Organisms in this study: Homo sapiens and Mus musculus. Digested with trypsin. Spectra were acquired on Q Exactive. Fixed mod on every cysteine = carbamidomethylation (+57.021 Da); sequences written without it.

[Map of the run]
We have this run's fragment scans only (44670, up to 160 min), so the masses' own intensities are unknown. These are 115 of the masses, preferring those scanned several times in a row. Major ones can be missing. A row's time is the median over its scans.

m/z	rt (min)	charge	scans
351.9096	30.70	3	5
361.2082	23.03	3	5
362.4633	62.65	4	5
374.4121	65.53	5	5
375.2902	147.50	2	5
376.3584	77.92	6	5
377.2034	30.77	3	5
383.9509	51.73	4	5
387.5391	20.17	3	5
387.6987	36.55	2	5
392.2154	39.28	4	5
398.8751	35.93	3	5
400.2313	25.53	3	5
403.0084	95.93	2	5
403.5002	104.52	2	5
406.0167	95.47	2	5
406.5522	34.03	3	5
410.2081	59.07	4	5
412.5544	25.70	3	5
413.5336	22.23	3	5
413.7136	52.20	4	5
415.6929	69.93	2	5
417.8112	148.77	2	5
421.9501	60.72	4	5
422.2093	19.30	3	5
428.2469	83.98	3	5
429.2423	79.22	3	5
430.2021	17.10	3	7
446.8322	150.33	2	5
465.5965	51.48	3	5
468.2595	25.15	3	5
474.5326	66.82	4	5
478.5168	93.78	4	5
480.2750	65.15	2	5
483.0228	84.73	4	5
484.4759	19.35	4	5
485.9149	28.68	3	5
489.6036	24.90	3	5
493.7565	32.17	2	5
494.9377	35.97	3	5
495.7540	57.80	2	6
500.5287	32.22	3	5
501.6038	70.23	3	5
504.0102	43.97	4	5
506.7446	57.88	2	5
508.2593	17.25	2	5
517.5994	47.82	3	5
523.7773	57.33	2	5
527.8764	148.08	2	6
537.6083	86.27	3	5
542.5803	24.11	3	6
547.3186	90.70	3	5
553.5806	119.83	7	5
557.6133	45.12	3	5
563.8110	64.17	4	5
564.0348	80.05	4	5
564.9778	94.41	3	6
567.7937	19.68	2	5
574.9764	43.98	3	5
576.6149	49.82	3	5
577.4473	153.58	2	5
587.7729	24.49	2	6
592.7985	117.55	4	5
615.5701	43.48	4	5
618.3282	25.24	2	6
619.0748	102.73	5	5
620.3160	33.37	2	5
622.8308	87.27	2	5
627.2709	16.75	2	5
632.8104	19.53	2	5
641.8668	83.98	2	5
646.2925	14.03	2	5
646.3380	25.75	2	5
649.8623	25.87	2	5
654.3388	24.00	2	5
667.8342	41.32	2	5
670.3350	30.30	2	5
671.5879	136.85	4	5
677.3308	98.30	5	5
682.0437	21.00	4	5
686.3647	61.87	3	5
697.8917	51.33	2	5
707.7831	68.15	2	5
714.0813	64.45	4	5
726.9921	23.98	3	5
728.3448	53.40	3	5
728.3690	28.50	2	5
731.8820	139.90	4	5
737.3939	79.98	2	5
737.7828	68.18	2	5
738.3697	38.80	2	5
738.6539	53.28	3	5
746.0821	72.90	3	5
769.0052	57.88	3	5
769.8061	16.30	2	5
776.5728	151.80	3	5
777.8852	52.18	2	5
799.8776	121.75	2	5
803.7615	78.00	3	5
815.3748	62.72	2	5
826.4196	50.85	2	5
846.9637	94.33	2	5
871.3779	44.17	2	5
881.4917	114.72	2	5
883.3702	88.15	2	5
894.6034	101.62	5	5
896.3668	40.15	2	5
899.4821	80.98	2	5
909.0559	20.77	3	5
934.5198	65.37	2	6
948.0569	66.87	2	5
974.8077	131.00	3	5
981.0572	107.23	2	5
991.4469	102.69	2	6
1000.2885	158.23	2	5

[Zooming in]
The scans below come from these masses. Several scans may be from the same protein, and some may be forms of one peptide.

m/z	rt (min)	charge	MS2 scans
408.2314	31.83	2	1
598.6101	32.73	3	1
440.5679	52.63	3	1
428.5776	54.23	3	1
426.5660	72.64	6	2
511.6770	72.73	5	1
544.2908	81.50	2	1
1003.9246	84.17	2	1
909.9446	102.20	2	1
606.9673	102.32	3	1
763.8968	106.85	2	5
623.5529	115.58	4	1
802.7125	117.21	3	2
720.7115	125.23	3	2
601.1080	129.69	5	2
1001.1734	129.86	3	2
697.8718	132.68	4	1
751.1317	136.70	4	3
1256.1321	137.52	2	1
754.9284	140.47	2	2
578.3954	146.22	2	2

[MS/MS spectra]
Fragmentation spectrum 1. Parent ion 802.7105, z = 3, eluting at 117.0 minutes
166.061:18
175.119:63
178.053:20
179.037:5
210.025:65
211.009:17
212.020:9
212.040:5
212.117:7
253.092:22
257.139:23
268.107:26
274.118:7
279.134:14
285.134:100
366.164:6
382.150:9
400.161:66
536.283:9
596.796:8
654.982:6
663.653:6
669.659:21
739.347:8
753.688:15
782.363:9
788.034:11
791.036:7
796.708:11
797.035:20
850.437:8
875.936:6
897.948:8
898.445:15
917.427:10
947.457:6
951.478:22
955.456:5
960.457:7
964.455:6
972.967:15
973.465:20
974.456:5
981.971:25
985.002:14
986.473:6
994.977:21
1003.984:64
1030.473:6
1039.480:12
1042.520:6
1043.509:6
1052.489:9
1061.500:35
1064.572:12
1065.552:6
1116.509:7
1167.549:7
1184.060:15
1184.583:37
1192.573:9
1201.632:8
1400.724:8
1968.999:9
Best hit: FHDPDSAVVAQHLTNTVFVDR with a calcium ion in place of two protons (+37.947 Da); the site is not settled
Match confidence: probable
From: Serine/arginine-rich splicing factor 11 (SRSF11, Q05519)
Identified fragments: y_1 (175.119), int(HD) (253.092), a_2 (257.139), b_2 (285.134), b_3-H2O (382.150), b_3 (400.161), y_4 (536.283), y_18+++ (669.659), y_20+++ (753.688), parent-H2O+++ (796.708), parent-NH3+++ (797.035), y_7 (850.437), y_17++ (955.456), y_18-H2O++ (994.977), y_18++ (1003.984), y_19-H2O++ (1052.489), y_19++ (1061.500), y_9 (1064.572), b_20++ (1116.509), y_10 (1201.632), y_12 (1400.724)

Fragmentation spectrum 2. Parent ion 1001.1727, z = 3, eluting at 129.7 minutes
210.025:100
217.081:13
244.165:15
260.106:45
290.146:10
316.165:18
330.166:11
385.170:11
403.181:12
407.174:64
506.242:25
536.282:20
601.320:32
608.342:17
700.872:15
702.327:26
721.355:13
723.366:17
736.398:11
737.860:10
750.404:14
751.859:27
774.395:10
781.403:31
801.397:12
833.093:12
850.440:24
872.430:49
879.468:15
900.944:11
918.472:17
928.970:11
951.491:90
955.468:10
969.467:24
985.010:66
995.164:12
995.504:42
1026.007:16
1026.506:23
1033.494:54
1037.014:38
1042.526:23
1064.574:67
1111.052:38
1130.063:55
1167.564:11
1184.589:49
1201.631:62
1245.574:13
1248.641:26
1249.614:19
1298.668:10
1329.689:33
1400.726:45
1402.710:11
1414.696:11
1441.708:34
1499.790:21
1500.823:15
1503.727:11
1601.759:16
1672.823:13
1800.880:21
Compared with scan 1, this peptide measures about 595.39 Da heavier. Recurring here: that scan's y_4, y_7, y_9, y_10 and y_12.
Best hit: VCFVKFHDPDSAVVAQHLTNTVFVDR
Match confidence: confident
From: Serine/arginine-rich splicing factor 11 (SRSF11, Q05519)
Identified fragments: b_2 (260.106), y_2 (290.146), b_3 (407.174), b_4 (506.242), y_4 (536.282), y_10++ (601.320), y_12++ (700.872), b_12++ (702.327), y_6 (736.398), y_13++ (750.404), b_13++ (751.859), b_6 (781.403), b_14++ (801.397), y_7 (850.440), b_16++ (900.944), b_7 (918.472), y_8 (951.491), b_17++ (969.467), y_18++ (985.010), parent-H2O+++ (995.164), parent-NH3+++ (995.504), b_18++ (1026.007), b_18++ M+1 (1026.506), b_8 (1033.494), y_19++ (1042.526), y_9 (1064.574), y_20++ (1111.052), y_21++ (1184.589), y_10 (1201.631), b_10 (1245.574), y_22++ (1248.641), y_11 (1329.689), y_12 (1400.726), y_13 (1499.790), b_14 (1601.759), b_15 (1672.823), b_16 (1800.880)

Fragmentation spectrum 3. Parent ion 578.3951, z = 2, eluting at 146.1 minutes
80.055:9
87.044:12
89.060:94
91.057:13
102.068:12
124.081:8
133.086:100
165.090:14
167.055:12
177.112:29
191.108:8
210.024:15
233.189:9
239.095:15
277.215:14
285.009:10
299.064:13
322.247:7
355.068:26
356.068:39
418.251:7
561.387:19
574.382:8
Best hit: LKNLLKTVVK
Match confidence: possible
From: ATPase family AAA domain-containing protein 2 (ATAD2, Q6PL18), if the peptide is right
Identified fragments: y_5 (574.382)

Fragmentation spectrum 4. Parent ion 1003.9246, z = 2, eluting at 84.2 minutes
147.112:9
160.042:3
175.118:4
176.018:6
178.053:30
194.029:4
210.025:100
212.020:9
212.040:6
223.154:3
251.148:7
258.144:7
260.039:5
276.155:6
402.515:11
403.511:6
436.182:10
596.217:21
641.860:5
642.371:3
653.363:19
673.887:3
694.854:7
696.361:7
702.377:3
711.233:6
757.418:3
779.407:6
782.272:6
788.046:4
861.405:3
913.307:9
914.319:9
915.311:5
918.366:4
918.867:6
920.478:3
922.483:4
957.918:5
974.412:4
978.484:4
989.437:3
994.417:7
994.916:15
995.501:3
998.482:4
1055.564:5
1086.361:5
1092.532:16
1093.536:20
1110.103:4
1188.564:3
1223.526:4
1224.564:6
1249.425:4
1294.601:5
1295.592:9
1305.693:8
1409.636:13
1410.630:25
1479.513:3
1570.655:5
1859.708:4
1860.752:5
Best hit: no peptide assigned

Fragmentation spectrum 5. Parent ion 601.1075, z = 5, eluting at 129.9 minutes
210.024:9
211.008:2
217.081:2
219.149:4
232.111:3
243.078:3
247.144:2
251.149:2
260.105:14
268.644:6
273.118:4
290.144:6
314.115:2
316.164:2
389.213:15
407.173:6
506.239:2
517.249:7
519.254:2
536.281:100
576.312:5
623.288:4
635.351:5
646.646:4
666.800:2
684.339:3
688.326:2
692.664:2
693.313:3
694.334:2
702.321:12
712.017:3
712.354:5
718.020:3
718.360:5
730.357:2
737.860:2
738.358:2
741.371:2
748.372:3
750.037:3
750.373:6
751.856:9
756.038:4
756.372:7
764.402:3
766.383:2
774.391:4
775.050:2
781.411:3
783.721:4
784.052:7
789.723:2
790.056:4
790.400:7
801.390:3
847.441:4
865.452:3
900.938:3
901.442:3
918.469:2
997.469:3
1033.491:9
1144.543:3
The same neutral mass as scan 2, in a different charge state and at about the same time. Recurring here: that scan's b_7, b_8, b_12++, b_13++, b_14++, b_16++, y_2 and y_4.
Best hit: VCFVKFHDPDSAVVAQHLTNTVFVDR
Match confidence: confident
From: Serine/arginine-rich splicing factor 11 (SRSF11, Q05519)
Identified fragments: int(FV-CO) (219.149), a_2 (232.111), int(FV) (247.144), int(HL) (251.149), b_2 (260.105), y_4++ (268.644), y_2-NH3 (273.118), y_2 (290.144), y_3 (389.213), b_3 (407.173), b_4 (506.239), b_8++ (517.249), y_4-NH3 (519.254), y_4 (536.281), b_10++ (623.288), y_5 (635.351), b_17+++ (646.646), b_11++ (666.800), b_18+++ (684.339), b_12-H2O++ (693.313), b_12++ (702.321), b_19+++ (718.020), b_19+++ M+1 (718.360), b_13++ (751.856), b_20+++ (756.038), b_20+++ M+1 (756.372), b_6 (781.411), b_21+++ (789.723), y_21+++ (790.056), b_14++ (801.390), b_16++ (900.938), b_7-NH3 (901.442), b_7 (918.469), b_8 (1033.491)

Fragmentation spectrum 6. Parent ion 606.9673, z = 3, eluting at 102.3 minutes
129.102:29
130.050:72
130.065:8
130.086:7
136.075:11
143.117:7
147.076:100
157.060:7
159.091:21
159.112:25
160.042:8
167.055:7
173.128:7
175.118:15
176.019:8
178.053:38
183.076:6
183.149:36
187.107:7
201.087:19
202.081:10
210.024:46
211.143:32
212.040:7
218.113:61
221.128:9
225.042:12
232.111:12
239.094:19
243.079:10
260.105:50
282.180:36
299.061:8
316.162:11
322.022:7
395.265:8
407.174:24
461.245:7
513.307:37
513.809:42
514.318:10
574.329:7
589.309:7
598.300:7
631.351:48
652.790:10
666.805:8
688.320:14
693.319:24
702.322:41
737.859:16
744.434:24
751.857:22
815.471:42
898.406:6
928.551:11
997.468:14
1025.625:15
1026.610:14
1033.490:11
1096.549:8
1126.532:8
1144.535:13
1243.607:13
Compared with scan 2, the neutral mass is about 1182.62 Da lighter. The peaks in common include scan 2's b_2, b_3, b_8, b_12++ and b_13++. Shifted by that mass: that scan's y_11 to 147.076 (y_1 here), y_12 to 218.113 (y_2 here).
Best hit: VCFVKFHDPDSAVVAQ
Match confidence: confident
From: Serine/arginine-rich splicing factor 11 (SRSF11, Q05519)
Identified fragments: y_1-NH3 (130.050), y_1 (147.076), y_2-NH3 (201.087), y_2 (218.113), a_2 (232.111), b_2 (260.105), b_3 (407.174), b_11++ (666.805), b_12-H2O++ (693.319), b_12++ (702.322), b_13++ (751.857), b_8 (1033.490)

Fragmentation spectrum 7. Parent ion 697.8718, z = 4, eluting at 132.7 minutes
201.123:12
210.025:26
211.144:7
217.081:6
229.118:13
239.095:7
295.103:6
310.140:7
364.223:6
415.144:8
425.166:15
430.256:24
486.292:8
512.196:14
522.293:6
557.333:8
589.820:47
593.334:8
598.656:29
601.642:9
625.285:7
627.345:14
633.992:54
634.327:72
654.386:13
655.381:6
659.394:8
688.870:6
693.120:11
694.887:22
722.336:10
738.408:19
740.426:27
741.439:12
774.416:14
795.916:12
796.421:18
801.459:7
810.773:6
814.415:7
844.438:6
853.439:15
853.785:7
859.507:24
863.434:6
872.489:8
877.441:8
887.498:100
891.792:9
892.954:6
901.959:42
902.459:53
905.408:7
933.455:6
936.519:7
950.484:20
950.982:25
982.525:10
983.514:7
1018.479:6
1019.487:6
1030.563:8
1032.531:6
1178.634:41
Best hit: IDELRLFPPDDSPLPVSSRVCFVK at M+2
Match confidence: confident
From: Serine/arginine-rich splicing factor 11 (SRSF11, Q05519)
Identified fragments: a_2 (201.123), int(PL) (211.144), b_2 (229.118), int(PPD) (310.140), int(PDDS) (415.144), int(PPDD) (425.166), int(PPDDS) (512.196), y_10++ (589.820), y_16+++ (601.642), int(PDDSPL) (625.285), b_5 (627.345), y_17+++ (633.992), y_17+++ M+1 (634.327), y_12++ (694.887), y_13++ (738.408), b_6 (740.426), y_14++ (795.916), y_14++ M+1 (796.421), b_15-H2O++ (844.438), b_15++ (853.439), a_7 (859.507), b_7 (887.498), y_23+++ (891.792), y_16-H2O++ (892.954), y_16++ (901.959), y_16++ M+1 (902.459), y_17++ (950.484), y_17++ M+1 (950.982), y_10 (1178.634)

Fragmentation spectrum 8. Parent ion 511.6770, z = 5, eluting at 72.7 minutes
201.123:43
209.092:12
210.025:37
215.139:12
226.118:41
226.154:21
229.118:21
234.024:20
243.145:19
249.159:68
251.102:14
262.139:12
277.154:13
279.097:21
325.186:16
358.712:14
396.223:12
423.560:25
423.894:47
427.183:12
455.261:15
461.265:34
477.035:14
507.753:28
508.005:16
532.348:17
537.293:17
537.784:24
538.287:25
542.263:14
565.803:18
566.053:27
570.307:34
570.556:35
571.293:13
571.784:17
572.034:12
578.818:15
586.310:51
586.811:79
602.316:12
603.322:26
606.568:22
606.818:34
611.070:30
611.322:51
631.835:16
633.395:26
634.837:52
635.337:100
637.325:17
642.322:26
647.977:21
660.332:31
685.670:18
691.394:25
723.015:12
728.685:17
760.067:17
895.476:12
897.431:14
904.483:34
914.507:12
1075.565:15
Best hit: IYDLNKPEAEPKEISGHTSGIKK
Match confidence: probable
From: Serine-threonine kinase receptor-associated protein (STRAP, Q9Y3F4)
Identified fragments: a_2 (249.159), b_2 (277.154), int(PEAE) (427.183), y_13+++ (461.265), y_5 (532.348), y_11-NH3++ (570.307), y_11++ (578.818), y_17+++ (603.322), y_6 (633.395), y_13++ (691.394), y_21+++ (760.067), y_17-H2O++ (895.476), y_17++ (904.483), y_9 (914.507)

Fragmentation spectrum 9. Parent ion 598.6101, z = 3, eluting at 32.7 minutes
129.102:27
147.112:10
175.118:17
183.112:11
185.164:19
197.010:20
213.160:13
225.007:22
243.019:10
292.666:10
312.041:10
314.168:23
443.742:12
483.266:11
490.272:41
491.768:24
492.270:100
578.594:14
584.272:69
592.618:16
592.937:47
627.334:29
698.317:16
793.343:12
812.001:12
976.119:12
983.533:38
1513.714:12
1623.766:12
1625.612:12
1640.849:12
Best hit: no confident match

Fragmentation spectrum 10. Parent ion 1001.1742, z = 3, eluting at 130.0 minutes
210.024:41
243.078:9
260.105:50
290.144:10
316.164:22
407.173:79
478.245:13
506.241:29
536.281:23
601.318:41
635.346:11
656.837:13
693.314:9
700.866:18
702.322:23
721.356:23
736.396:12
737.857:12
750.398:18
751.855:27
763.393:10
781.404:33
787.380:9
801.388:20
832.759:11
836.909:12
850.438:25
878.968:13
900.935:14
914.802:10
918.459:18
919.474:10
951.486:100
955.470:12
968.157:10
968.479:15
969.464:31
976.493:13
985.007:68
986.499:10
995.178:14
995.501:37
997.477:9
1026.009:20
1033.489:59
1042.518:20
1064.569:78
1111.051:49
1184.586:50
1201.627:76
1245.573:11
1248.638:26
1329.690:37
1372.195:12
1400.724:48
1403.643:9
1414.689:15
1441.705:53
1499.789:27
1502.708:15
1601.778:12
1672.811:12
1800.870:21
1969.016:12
The same neutral mass as scan 5, in a different charge state and at about the same time. Shared peaks include scan 5's b_8, b_12++, b_13++, b_14++, b_16++, y_2, y_4 and y_5.
Best hit: VCFVKFHDPDSAVVAQHLTNTVFVDR
Match confidence: confident
From: Serine/arginine-rich splicing factor 11 (SRSF11, Q05519)
Identified fragments: b_2 (260.105), y_2 (290.144), b_3 (407.173), a_4 (478.245), b_4 (506.241), y_4 (536.281), y_10++ (601.318), y_5 (635.346), y_11-NH3++ (656.837), b_12-H2O++ (693.314), y_12++ (700.866), b_12++ (702.322), y_6 (736.396), y_13++ (750.398), b_13++ (751.855), b_6-H2O (763.393), b_6 (781.404), b_14++ (801.388), b_15++ (836.909), y_7 (850.438), y_16++ (878.968), b_16++ (900.935), y_24+++ (914.802), b_7 (918.459), y_8 (951.486), b_17++ (969.464), y_18-NH3++ (976.493), y_18++ (985.007), parent-NH3+++ (995.501), b_18++ (1026.009), b_8 (1033.489), y_19++ (1042.518), y_9 (1064.569), y_20++ (1111.051), y_21++ (1184.586), y_10 (1201.627), b_10 (1245.573), y_22++ (1248.638), y_11 (1329.690), y_12 (1400.724), b_12 (1403.643), y_13 (1499.789), b_13 (1502.708), b_14 (1601.778), b_15 (1672.811), b_16 (1800.870), y_18 (1969.016)

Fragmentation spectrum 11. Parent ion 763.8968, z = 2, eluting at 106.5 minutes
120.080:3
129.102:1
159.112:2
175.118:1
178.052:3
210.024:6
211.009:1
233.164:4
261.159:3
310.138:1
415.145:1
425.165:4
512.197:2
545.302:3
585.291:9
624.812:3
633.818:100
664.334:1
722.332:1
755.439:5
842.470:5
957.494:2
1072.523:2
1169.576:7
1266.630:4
Best hit: LFPPDDSPLPVSSR
Match confidence: confident
From: Serine/arginine-rich splicing factor 11 (SRSF11, Q05519)
Identified fragments: F immonium (120.080), y_1 (175.118), a_2 (233.164), b_2 (261.159), int(PPD) (310.138), int(PDDS) (415.145), int(PPDD) (425.165), int(PPDDS) (512.197), y_5 (545.302), y_11++ (585.291), y_12-H2O++ (624.812), y_12++ (633.818), y_7 (755.439), y_8 (842.470), y_9 (957.494), y_10 (1072.523), y_11 (1169.576), y_12 (1266.630)

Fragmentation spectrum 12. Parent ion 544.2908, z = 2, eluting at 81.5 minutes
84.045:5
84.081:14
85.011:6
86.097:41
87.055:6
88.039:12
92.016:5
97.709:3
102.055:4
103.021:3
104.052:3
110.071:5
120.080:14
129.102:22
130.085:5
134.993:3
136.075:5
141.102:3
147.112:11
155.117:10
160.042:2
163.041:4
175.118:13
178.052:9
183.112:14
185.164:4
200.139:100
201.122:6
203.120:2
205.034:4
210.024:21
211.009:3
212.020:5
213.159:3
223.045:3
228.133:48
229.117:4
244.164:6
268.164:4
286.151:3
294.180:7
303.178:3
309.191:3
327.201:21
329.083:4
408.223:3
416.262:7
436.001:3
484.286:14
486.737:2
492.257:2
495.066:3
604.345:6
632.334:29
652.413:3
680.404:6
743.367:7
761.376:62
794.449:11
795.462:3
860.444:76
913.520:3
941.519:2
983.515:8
Best hit: NLVESELQR
Match confidence: confident
From: Coiled-coil and C2 domain-containing protein 1A (CC2D1A, Q6P1N0)
Identified fragments: E-H2O immonium (84.045), L/I immonium (86.097), a_1 (87.055), E immonium (102.055), y_1 (175.118), int(LV-CO) (185.164), a_2 (200.139), int(VE-CO) (201.122), int(LV) (213.159), b_2 (228.133), int(VE) (229.117), y_2-NH3 (286.151), y_2 (303.178), b_3-H2O (309.191), b_3 (327.201), y_3 (416.262), y_5 (632.334), y_6-H2O (743.367), y_6 (761.376), y_7 (860.444)

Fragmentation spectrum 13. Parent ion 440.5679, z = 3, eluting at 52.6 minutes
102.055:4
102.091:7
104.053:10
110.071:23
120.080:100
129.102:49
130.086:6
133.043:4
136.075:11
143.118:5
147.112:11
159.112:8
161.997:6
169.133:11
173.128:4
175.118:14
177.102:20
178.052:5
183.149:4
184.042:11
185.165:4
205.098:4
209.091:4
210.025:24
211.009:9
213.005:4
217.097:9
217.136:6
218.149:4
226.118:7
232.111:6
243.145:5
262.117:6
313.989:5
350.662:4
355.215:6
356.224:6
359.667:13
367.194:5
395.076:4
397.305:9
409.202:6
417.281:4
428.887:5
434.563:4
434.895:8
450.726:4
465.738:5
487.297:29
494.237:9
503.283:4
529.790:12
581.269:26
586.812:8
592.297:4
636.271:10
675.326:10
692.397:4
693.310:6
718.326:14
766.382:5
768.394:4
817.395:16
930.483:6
Best hit: FNKIVHSSMTR
Match confidence: confident
From: Serine/threonine-protein phosphatase PGAM5, mitochondrial (PGAM5, Q96HS1)
Identified fragments: M immonium (104.053), H immonium (110.071), F immonium (120.080), y_1 (175.118), b_4-H2O++ (243.145), b_2 (262.117), y_6-H2O++ (350.662), y_6++ (359.667), y_7++ (409.202), parent-H2O+++ (434.563), parent-NH3+++ (434.895), y_8++ (465.738), y_4 (494.237), y_9++ (529.790), y_5 (581.269), y_10++ (586.812), y_6 (718.326), y_7 (817.395), y_8 (930.483)

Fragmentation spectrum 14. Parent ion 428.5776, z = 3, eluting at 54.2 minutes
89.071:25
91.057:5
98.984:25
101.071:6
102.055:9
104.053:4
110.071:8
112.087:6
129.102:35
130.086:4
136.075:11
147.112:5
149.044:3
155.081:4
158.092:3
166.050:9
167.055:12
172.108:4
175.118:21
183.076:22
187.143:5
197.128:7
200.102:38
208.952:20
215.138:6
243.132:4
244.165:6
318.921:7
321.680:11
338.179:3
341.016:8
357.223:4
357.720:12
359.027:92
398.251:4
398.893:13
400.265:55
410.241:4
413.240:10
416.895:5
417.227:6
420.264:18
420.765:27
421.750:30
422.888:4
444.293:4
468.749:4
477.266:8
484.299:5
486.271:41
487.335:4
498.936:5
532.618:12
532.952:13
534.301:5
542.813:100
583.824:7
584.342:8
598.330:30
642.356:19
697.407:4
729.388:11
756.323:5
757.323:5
Best hit: AQLEQGGVGIRR
Match confidence: probable
From: Coiled-coil and C2 domain-containing protein 1A (CC2D1A, Q6P1N0)
Identified fragments: Q immonium (101.071), E immonium (102.055), R-NH3 immonium (112.087), y_1-NH3 (158.092), a_2 (172.108), y_1 (175.118), b_2-NH3 (183.076), b_2 (200.102), y_7++ (357.720), y_8-NH3++ (413.240), y_8++ (421.750), y_9-H2O++ (477.266), y_4-NH3 (484.299), y_9++ (486.271), y_10-NH3++ (534.301), y_10++ (542.813), y_11-NH3++ (598.330), parent++ (642.356), y_7-NH3 (697.407)

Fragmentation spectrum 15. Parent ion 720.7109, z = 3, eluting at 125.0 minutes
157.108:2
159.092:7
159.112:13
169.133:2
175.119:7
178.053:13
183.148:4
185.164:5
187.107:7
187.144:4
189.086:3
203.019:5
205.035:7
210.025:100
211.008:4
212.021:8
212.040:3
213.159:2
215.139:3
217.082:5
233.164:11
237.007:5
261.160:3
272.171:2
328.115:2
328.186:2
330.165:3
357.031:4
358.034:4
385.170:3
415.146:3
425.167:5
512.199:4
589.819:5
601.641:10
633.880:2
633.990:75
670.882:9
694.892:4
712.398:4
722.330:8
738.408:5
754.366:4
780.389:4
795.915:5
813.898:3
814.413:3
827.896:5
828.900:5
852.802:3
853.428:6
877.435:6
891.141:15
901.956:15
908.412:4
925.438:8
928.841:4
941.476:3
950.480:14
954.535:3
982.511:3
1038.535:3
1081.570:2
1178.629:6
Compared with scan 11, this peptide measures about 633.33 Da heavier. The peaks in common include scan 11's b_2. Moved by the same mass, divided by the ion's charge: scan 11's y_11++ to 901.956 (y_16++ here), y_12++ to 950.480 (y_17++ here).
Best hit: LFPPDDSPLPVSSRVCFVK
Match confidence: confident
From: Serine/arginine-rich splicing factor 11 (SRSF11, Q05519)
Identified fragments: a_2 (233.164), b_2 (261.160), y_10++ (589.819), y_16+++ (601.641), y_17+++ (633.990), y_12++ (694.892), y_13++ (738.408), y_14++ (795.915), y_15++ (853.428), y_16++ (901.956), y_17-H2O++ (941.476), y_17++ (950.480), y_8 (982.511), y_9 (1081.570)

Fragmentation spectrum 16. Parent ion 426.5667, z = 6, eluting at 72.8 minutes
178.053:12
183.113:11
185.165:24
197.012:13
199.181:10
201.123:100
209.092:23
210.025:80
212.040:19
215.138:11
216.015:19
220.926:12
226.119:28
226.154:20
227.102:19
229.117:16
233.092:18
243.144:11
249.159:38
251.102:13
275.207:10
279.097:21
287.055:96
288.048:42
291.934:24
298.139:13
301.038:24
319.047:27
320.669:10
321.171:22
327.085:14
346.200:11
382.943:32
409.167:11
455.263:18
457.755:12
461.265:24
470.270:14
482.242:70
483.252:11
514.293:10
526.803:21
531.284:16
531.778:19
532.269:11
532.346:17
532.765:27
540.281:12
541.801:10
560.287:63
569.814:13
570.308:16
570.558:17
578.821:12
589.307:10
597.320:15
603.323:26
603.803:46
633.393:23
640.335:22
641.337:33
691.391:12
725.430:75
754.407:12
Same neutral mass as scan 8, at another charge and at about the same time. Shared peaks include that scan's y_5, y_6, y_11++, y_13++, y_13+++ and y_17+++.
Best hit: IYDLNKPEAEPKEISGHTSGIKK
Match confidence: probable
From: Serine-threonine kinase receptor-associated protein (STRAP, Q9Y3F4)
Identified fragments: a_2 (249.159), y_2 (275.207), y_9++ (457.755), y_13+++ (461.265), y_10++ (514.293), y_5 (532.346), y_11-H2O++ (569.814), y_11-NH3++ (570.308), y_11++ (578.821), y_17+++ (603.323), y_6 (633.393), b_17+++ (641.337), y_13++ (691.391)

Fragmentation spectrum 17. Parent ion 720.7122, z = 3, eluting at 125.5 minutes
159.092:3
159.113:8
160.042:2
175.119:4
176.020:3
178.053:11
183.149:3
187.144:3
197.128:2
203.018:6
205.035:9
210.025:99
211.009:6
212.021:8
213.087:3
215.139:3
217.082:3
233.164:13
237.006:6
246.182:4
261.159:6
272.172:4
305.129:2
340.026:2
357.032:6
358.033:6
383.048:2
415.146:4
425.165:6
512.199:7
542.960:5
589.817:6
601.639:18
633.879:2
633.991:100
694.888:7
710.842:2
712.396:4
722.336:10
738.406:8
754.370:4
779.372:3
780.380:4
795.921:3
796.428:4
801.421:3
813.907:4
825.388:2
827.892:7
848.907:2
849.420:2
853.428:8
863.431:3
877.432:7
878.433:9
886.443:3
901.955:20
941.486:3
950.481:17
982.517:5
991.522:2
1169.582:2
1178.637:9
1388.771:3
The same precursor as scan 15. Recurring here: that scan's y_12++, y_13++, y_14++, y_15++, y_16++, y_16+++, y_17++ and y_17+++.
Best hit: LFPPDDSPLPVSSRVCFVK
Match confidence: confident
From: Serine/arginine-rich splicing factor 11 (SRSF11, Q05519)
Identified fragments: y_3++ (197.128), a_2 (233.164), y_2 (246.182), b_2 (261.159), int(PDDS) (415.146), int(PPDD) (425.165), int(PPDDS) (512.199), y_10++ (589.817), y_16+++ (601.639), y_17+++ (633.991), y_12++ (694.888), y_13++ (738.406), y_14++ (795.921), y_14++ M+1 (796.428), y_15++ (853.428), y_16++ (901.955), y_17-H2O++ (941.486), y_17++ (950.481), y_8 (982.517), y_10 (1178.637), y_12 (1388.771)

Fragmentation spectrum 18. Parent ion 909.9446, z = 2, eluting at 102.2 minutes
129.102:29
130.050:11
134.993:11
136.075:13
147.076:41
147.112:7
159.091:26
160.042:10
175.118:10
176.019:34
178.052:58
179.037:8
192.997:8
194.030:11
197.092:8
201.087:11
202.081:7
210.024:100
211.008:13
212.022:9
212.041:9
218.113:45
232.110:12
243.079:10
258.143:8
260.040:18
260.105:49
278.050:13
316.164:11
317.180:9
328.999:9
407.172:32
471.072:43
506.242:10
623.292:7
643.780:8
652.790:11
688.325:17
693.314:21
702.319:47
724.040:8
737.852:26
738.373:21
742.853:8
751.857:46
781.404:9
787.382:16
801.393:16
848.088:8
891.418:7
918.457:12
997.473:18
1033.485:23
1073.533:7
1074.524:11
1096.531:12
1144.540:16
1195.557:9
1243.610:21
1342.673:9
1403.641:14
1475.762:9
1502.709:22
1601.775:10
The same neutral mass as scan 6, in a different charge state and at about the same time. Recurring here: scan 6's b_2, b_3, b_8, b_12++, b_13++, y_1 and y_2.
Best hit: VCFVKFHDPDSAVVAQ
Match confidence: confident
From: Serine/arginine-rich splicing factor 11 (SRSF11, Q05519)
Identified fragments: y_1-NH3 (130.050), y_1 (147.076), y_2-NH3 (201.087), y_2 (218.113), a_2 (232.110), int(SAV) (258.143), b_2 (260.105), y_3 (317.180), b_3 (407.172), b_4 (506.242), b_10++ (623.292), b_12-H2O++ (693.314), b_12++ (702.319), b_13-H2O++ (742.853), b_13++ (751.857), b_6 (781.404), b_14++ (801.393), b_7 (918.457), b_8 (1033.485), b_12 (1403.641), b_13 (1502.709), b_14 (1601.775)

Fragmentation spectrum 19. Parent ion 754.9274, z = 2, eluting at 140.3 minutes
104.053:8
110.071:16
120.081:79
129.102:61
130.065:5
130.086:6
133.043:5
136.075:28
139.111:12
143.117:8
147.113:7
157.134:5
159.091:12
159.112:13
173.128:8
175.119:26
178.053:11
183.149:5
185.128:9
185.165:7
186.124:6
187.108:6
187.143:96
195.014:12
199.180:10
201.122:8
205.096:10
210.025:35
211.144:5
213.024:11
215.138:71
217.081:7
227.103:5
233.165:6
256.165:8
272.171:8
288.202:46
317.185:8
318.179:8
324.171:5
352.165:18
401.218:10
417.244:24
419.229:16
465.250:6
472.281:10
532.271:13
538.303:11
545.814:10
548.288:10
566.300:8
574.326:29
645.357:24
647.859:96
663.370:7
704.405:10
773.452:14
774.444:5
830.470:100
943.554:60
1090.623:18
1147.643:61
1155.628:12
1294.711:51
Best hit: TLFGFLGKIDELR
Match confidence: confident
From: Serine/arginine-rich splicing factor 11 (SRSF11, Q05519)
Identified fragments: F immonium (120.081), y_1 (175.119), int(GK) (186.124), a_2 (187.143), int(FG) (205.096), b_2 (215.138), y_2 (288.202), int(LFG) (318.179), int(FGF) (352.165), b_4-H2O (401.218), y_3 (417.244), b_4 (419.229), int(LFGF) (465.250), y_8++ (472.281), y_4 (532.271), a_5 (538.303), y_9++ (545.814), b_5-H2O (548.288), b_5 (566.300), y_10++ (574.326), y_5 (645.357), y_11++ (647.859), y_12++ (704.405), y_6 (773.452), y_7 (830.470), y_8 (943.554), y_9 (1090.623), y_10 (1147.643), y_11 (1294.711)

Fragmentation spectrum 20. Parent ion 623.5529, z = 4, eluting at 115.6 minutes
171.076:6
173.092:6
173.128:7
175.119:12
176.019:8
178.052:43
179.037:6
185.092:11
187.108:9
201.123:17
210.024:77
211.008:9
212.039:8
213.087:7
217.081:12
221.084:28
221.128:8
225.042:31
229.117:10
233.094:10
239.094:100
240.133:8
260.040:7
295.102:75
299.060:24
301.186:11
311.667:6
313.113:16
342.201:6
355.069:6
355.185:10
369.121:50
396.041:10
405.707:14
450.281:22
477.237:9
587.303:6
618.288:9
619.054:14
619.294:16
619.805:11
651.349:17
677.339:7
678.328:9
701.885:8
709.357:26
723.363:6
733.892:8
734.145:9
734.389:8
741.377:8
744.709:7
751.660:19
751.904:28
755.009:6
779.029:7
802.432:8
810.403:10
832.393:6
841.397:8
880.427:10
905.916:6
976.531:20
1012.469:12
Best hit: EMYKTDLEKDIISDTSGDFRK
Match confidence: probable
From: Annexin A2 (ANXA2, P07355) (or a close relative)
Identified fragments: a_2 (233.094), y_5++ (311.667), y_6++ (355.185), y_7++ (405.707), y_3 (450.281), b_10-H2O++ (618.288), parent-H2O++++ (619.054), parent-NH3++++ (619.294), y_12++ (677.339), y_6 (709.357), y_13++ (741.377), y_7 (810.403), b_14-H2O++ (832.393), b_14++ (841.397), y_9 (1012.469)

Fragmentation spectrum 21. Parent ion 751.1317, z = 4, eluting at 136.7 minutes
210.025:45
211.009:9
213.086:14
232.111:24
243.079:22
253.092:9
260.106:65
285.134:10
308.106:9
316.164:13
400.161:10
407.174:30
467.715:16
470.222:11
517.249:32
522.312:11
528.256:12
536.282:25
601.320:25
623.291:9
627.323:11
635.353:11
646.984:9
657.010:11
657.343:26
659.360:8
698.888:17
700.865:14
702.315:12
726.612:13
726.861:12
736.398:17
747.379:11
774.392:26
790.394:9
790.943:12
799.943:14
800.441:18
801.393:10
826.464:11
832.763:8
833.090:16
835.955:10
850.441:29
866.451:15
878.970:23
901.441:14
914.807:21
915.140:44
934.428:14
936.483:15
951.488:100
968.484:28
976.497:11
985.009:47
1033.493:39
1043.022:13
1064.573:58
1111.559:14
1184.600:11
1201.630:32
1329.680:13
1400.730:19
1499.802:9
Same neutral mass as scan 2, at another charge, but 7 min later. Shared peaks include that scan's y_10, y_10++, y_11, y_12, y_12++, y_13, y_18++ and y_21++.
Best hit: VCFVKFHDPDSAVVAQHLTNTVFVDR
Match confidence: confident
From: Serine/arginine-rich splicing factor 11 (SRSF11, Q05519)
Identified fragments: int(DP) (213.086), a_2 (232.111), int(HD) (253.092), b_2 (260.106), int(FH) (285.134), int(CF) (308.106), int(FHD) (400.161), b_3 (407.174), int(PDSAV) (470.222), b_8++ (517.249), int(KFHD) (528.256), y_4 (536.282), y_10++ (601.320), b_10++ (623.291), y_5 (635.353), y_18+++ (657.010), y_12++ (700.865), y_6 (736.398), y_14++ (799.943), y_14++ M+1 (800.441), b_14++ (801.393), y_22+++ (832.763), y_22+++ M+1 (833.090), y_7 (850.441), y_16++ (878.970), b_7-NH3 (901.441), y_24+++ (914.807), y_24+++ M+1 (915.140), y_17++ (936.483), y_8 (951.488), y_18-NH3++ (976.497), y_18++ (985.009), b_8 (1033.493), y_9 (1064.573), y_21++ (1184.600), y_10 (1201.630), y_11 (1329.680), y_12 (1400.730), y_13 (1499.802)

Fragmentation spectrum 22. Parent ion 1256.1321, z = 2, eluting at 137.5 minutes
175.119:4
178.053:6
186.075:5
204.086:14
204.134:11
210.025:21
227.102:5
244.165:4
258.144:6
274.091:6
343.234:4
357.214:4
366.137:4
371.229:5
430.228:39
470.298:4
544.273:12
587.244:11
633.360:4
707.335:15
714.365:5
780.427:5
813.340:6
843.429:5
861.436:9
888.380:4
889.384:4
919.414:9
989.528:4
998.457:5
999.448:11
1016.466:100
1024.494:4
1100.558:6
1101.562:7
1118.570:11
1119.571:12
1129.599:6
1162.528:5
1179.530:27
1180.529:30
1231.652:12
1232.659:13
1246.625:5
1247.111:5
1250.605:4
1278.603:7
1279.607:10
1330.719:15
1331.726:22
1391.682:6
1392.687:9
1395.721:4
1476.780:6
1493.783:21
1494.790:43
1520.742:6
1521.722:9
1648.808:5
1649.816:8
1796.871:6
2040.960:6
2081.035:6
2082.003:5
Best hit: no confident match

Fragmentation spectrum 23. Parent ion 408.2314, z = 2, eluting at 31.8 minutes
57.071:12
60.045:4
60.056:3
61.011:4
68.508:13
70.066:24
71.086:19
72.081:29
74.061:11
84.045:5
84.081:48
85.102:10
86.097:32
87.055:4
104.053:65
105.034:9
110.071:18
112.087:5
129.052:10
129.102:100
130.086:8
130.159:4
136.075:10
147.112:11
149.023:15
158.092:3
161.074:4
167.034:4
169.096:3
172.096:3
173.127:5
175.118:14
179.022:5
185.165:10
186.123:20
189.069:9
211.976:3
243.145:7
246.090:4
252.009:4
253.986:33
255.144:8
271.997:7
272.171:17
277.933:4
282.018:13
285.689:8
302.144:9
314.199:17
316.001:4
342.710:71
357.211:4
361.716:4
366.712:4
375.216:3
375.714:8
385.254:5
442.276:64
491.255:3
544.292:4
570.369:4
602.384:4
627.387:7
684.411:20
Best hit: MGGKGIPR
Match confidence: confident
From: DnaJ homolog subfamily A member 3, mitochondrial (DNAJA3, Q96EY1)
Identified fragments: P immonium (70.066), K-NH3 immonium (84.081), L/I immonium (86.097), M immonium (104.053), R-NH3 immonium (112.087), y_1-NH3 (158.092), a_2 (161.074), y_1 (175.118), int(GK) (186.123), b_2 (189.069), int(GGK) (243.145), b_3 (246.090), y_2-NH3 (255.144), y_2 (272.171), y_5++ (285.689), y_6++ (314.199), y_7++ (342.710), y_3 (385.254), y_4 (442.276), b_6 (544.292), y_5 (570.369), y_6 (627.387), y_7 (684.411)

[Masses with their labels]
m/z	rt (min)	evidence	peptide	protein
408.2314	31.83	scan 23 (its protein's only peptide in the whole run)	MGGKGIPR	DNAJA3 (rests on one peptide)
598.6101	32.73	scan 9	no label	-
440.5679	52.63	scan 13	FNKIVHSSMTR	PGAM5
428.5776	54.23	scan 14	AQLEQGGVGIRR	CC2D1A
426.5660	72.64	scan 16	IYDLNKPEAEPKEISGHTSGIKK	STRAP
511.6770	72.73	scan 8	IYDLNKPEAEPKEISGHTSGIKK	STRAP
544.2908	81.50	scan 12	NLVESELQR	CC2D1A
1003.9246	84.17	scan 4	no label	-
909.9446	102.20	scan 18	VCFVKFHDPDSAVVAQ	SRSF11
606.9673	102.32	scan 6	VCFVKFHDPDSAVVAQ	SRSF11
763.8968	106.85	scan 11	LFPPDDSPLPVSSR	SRSF11
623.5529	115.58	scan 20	EMYKTDLEKDIISDTSGDFRK	ANXA2 (or a close relative)
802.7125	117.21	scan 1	FHDPDSAVVAQHLTNTVFVDR + a calcium ion in place of two protons (+37.947 Da) (site open)	SRSF11
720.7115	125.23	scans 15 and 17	LFPPDDSPLPVSSRVCFVK	SRSF11
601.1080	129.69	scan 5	VCFVKFHDPDSAVVAQHLTNTVFVDR	SRSF11
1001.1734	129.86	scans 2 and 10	VCFVKFHDPDSAVVAQHLTNTVFVDR	SRSF11
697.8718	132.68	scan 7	IDELRLFPPDDSPLPVSSRVCFVK at M+2	SRSF11
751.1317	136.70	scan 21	VCFVKFHDPDSAVVAQHLTNTVFVDR	SRSF11
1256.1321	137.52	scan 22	no label	-
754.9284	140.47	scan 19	TLFGFLGKIDELR	SRSF11
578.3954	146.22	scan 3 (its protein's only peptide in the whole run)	LKNLLKTVVK (uncertain)	ATAD2, if the peptide is right (rests on one peptide)

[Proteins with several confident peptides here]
- Scans 1, 2, 5, 6, 7, 10, 11, 15, 17, 18, 19 and 21: 7 peptides of Serine/arginine-rich splicing factor 11 (SRSF11, Q05519). These scans cover residues 51-103 of its 484 residues.
- Scans 12 and 14: 2 peptides of Coiled-coil and C2 domain-containing protein 1A (CC2D1A, Q6P1N0). These scans cover residues 892-903 and 940-948 of its 951 residues.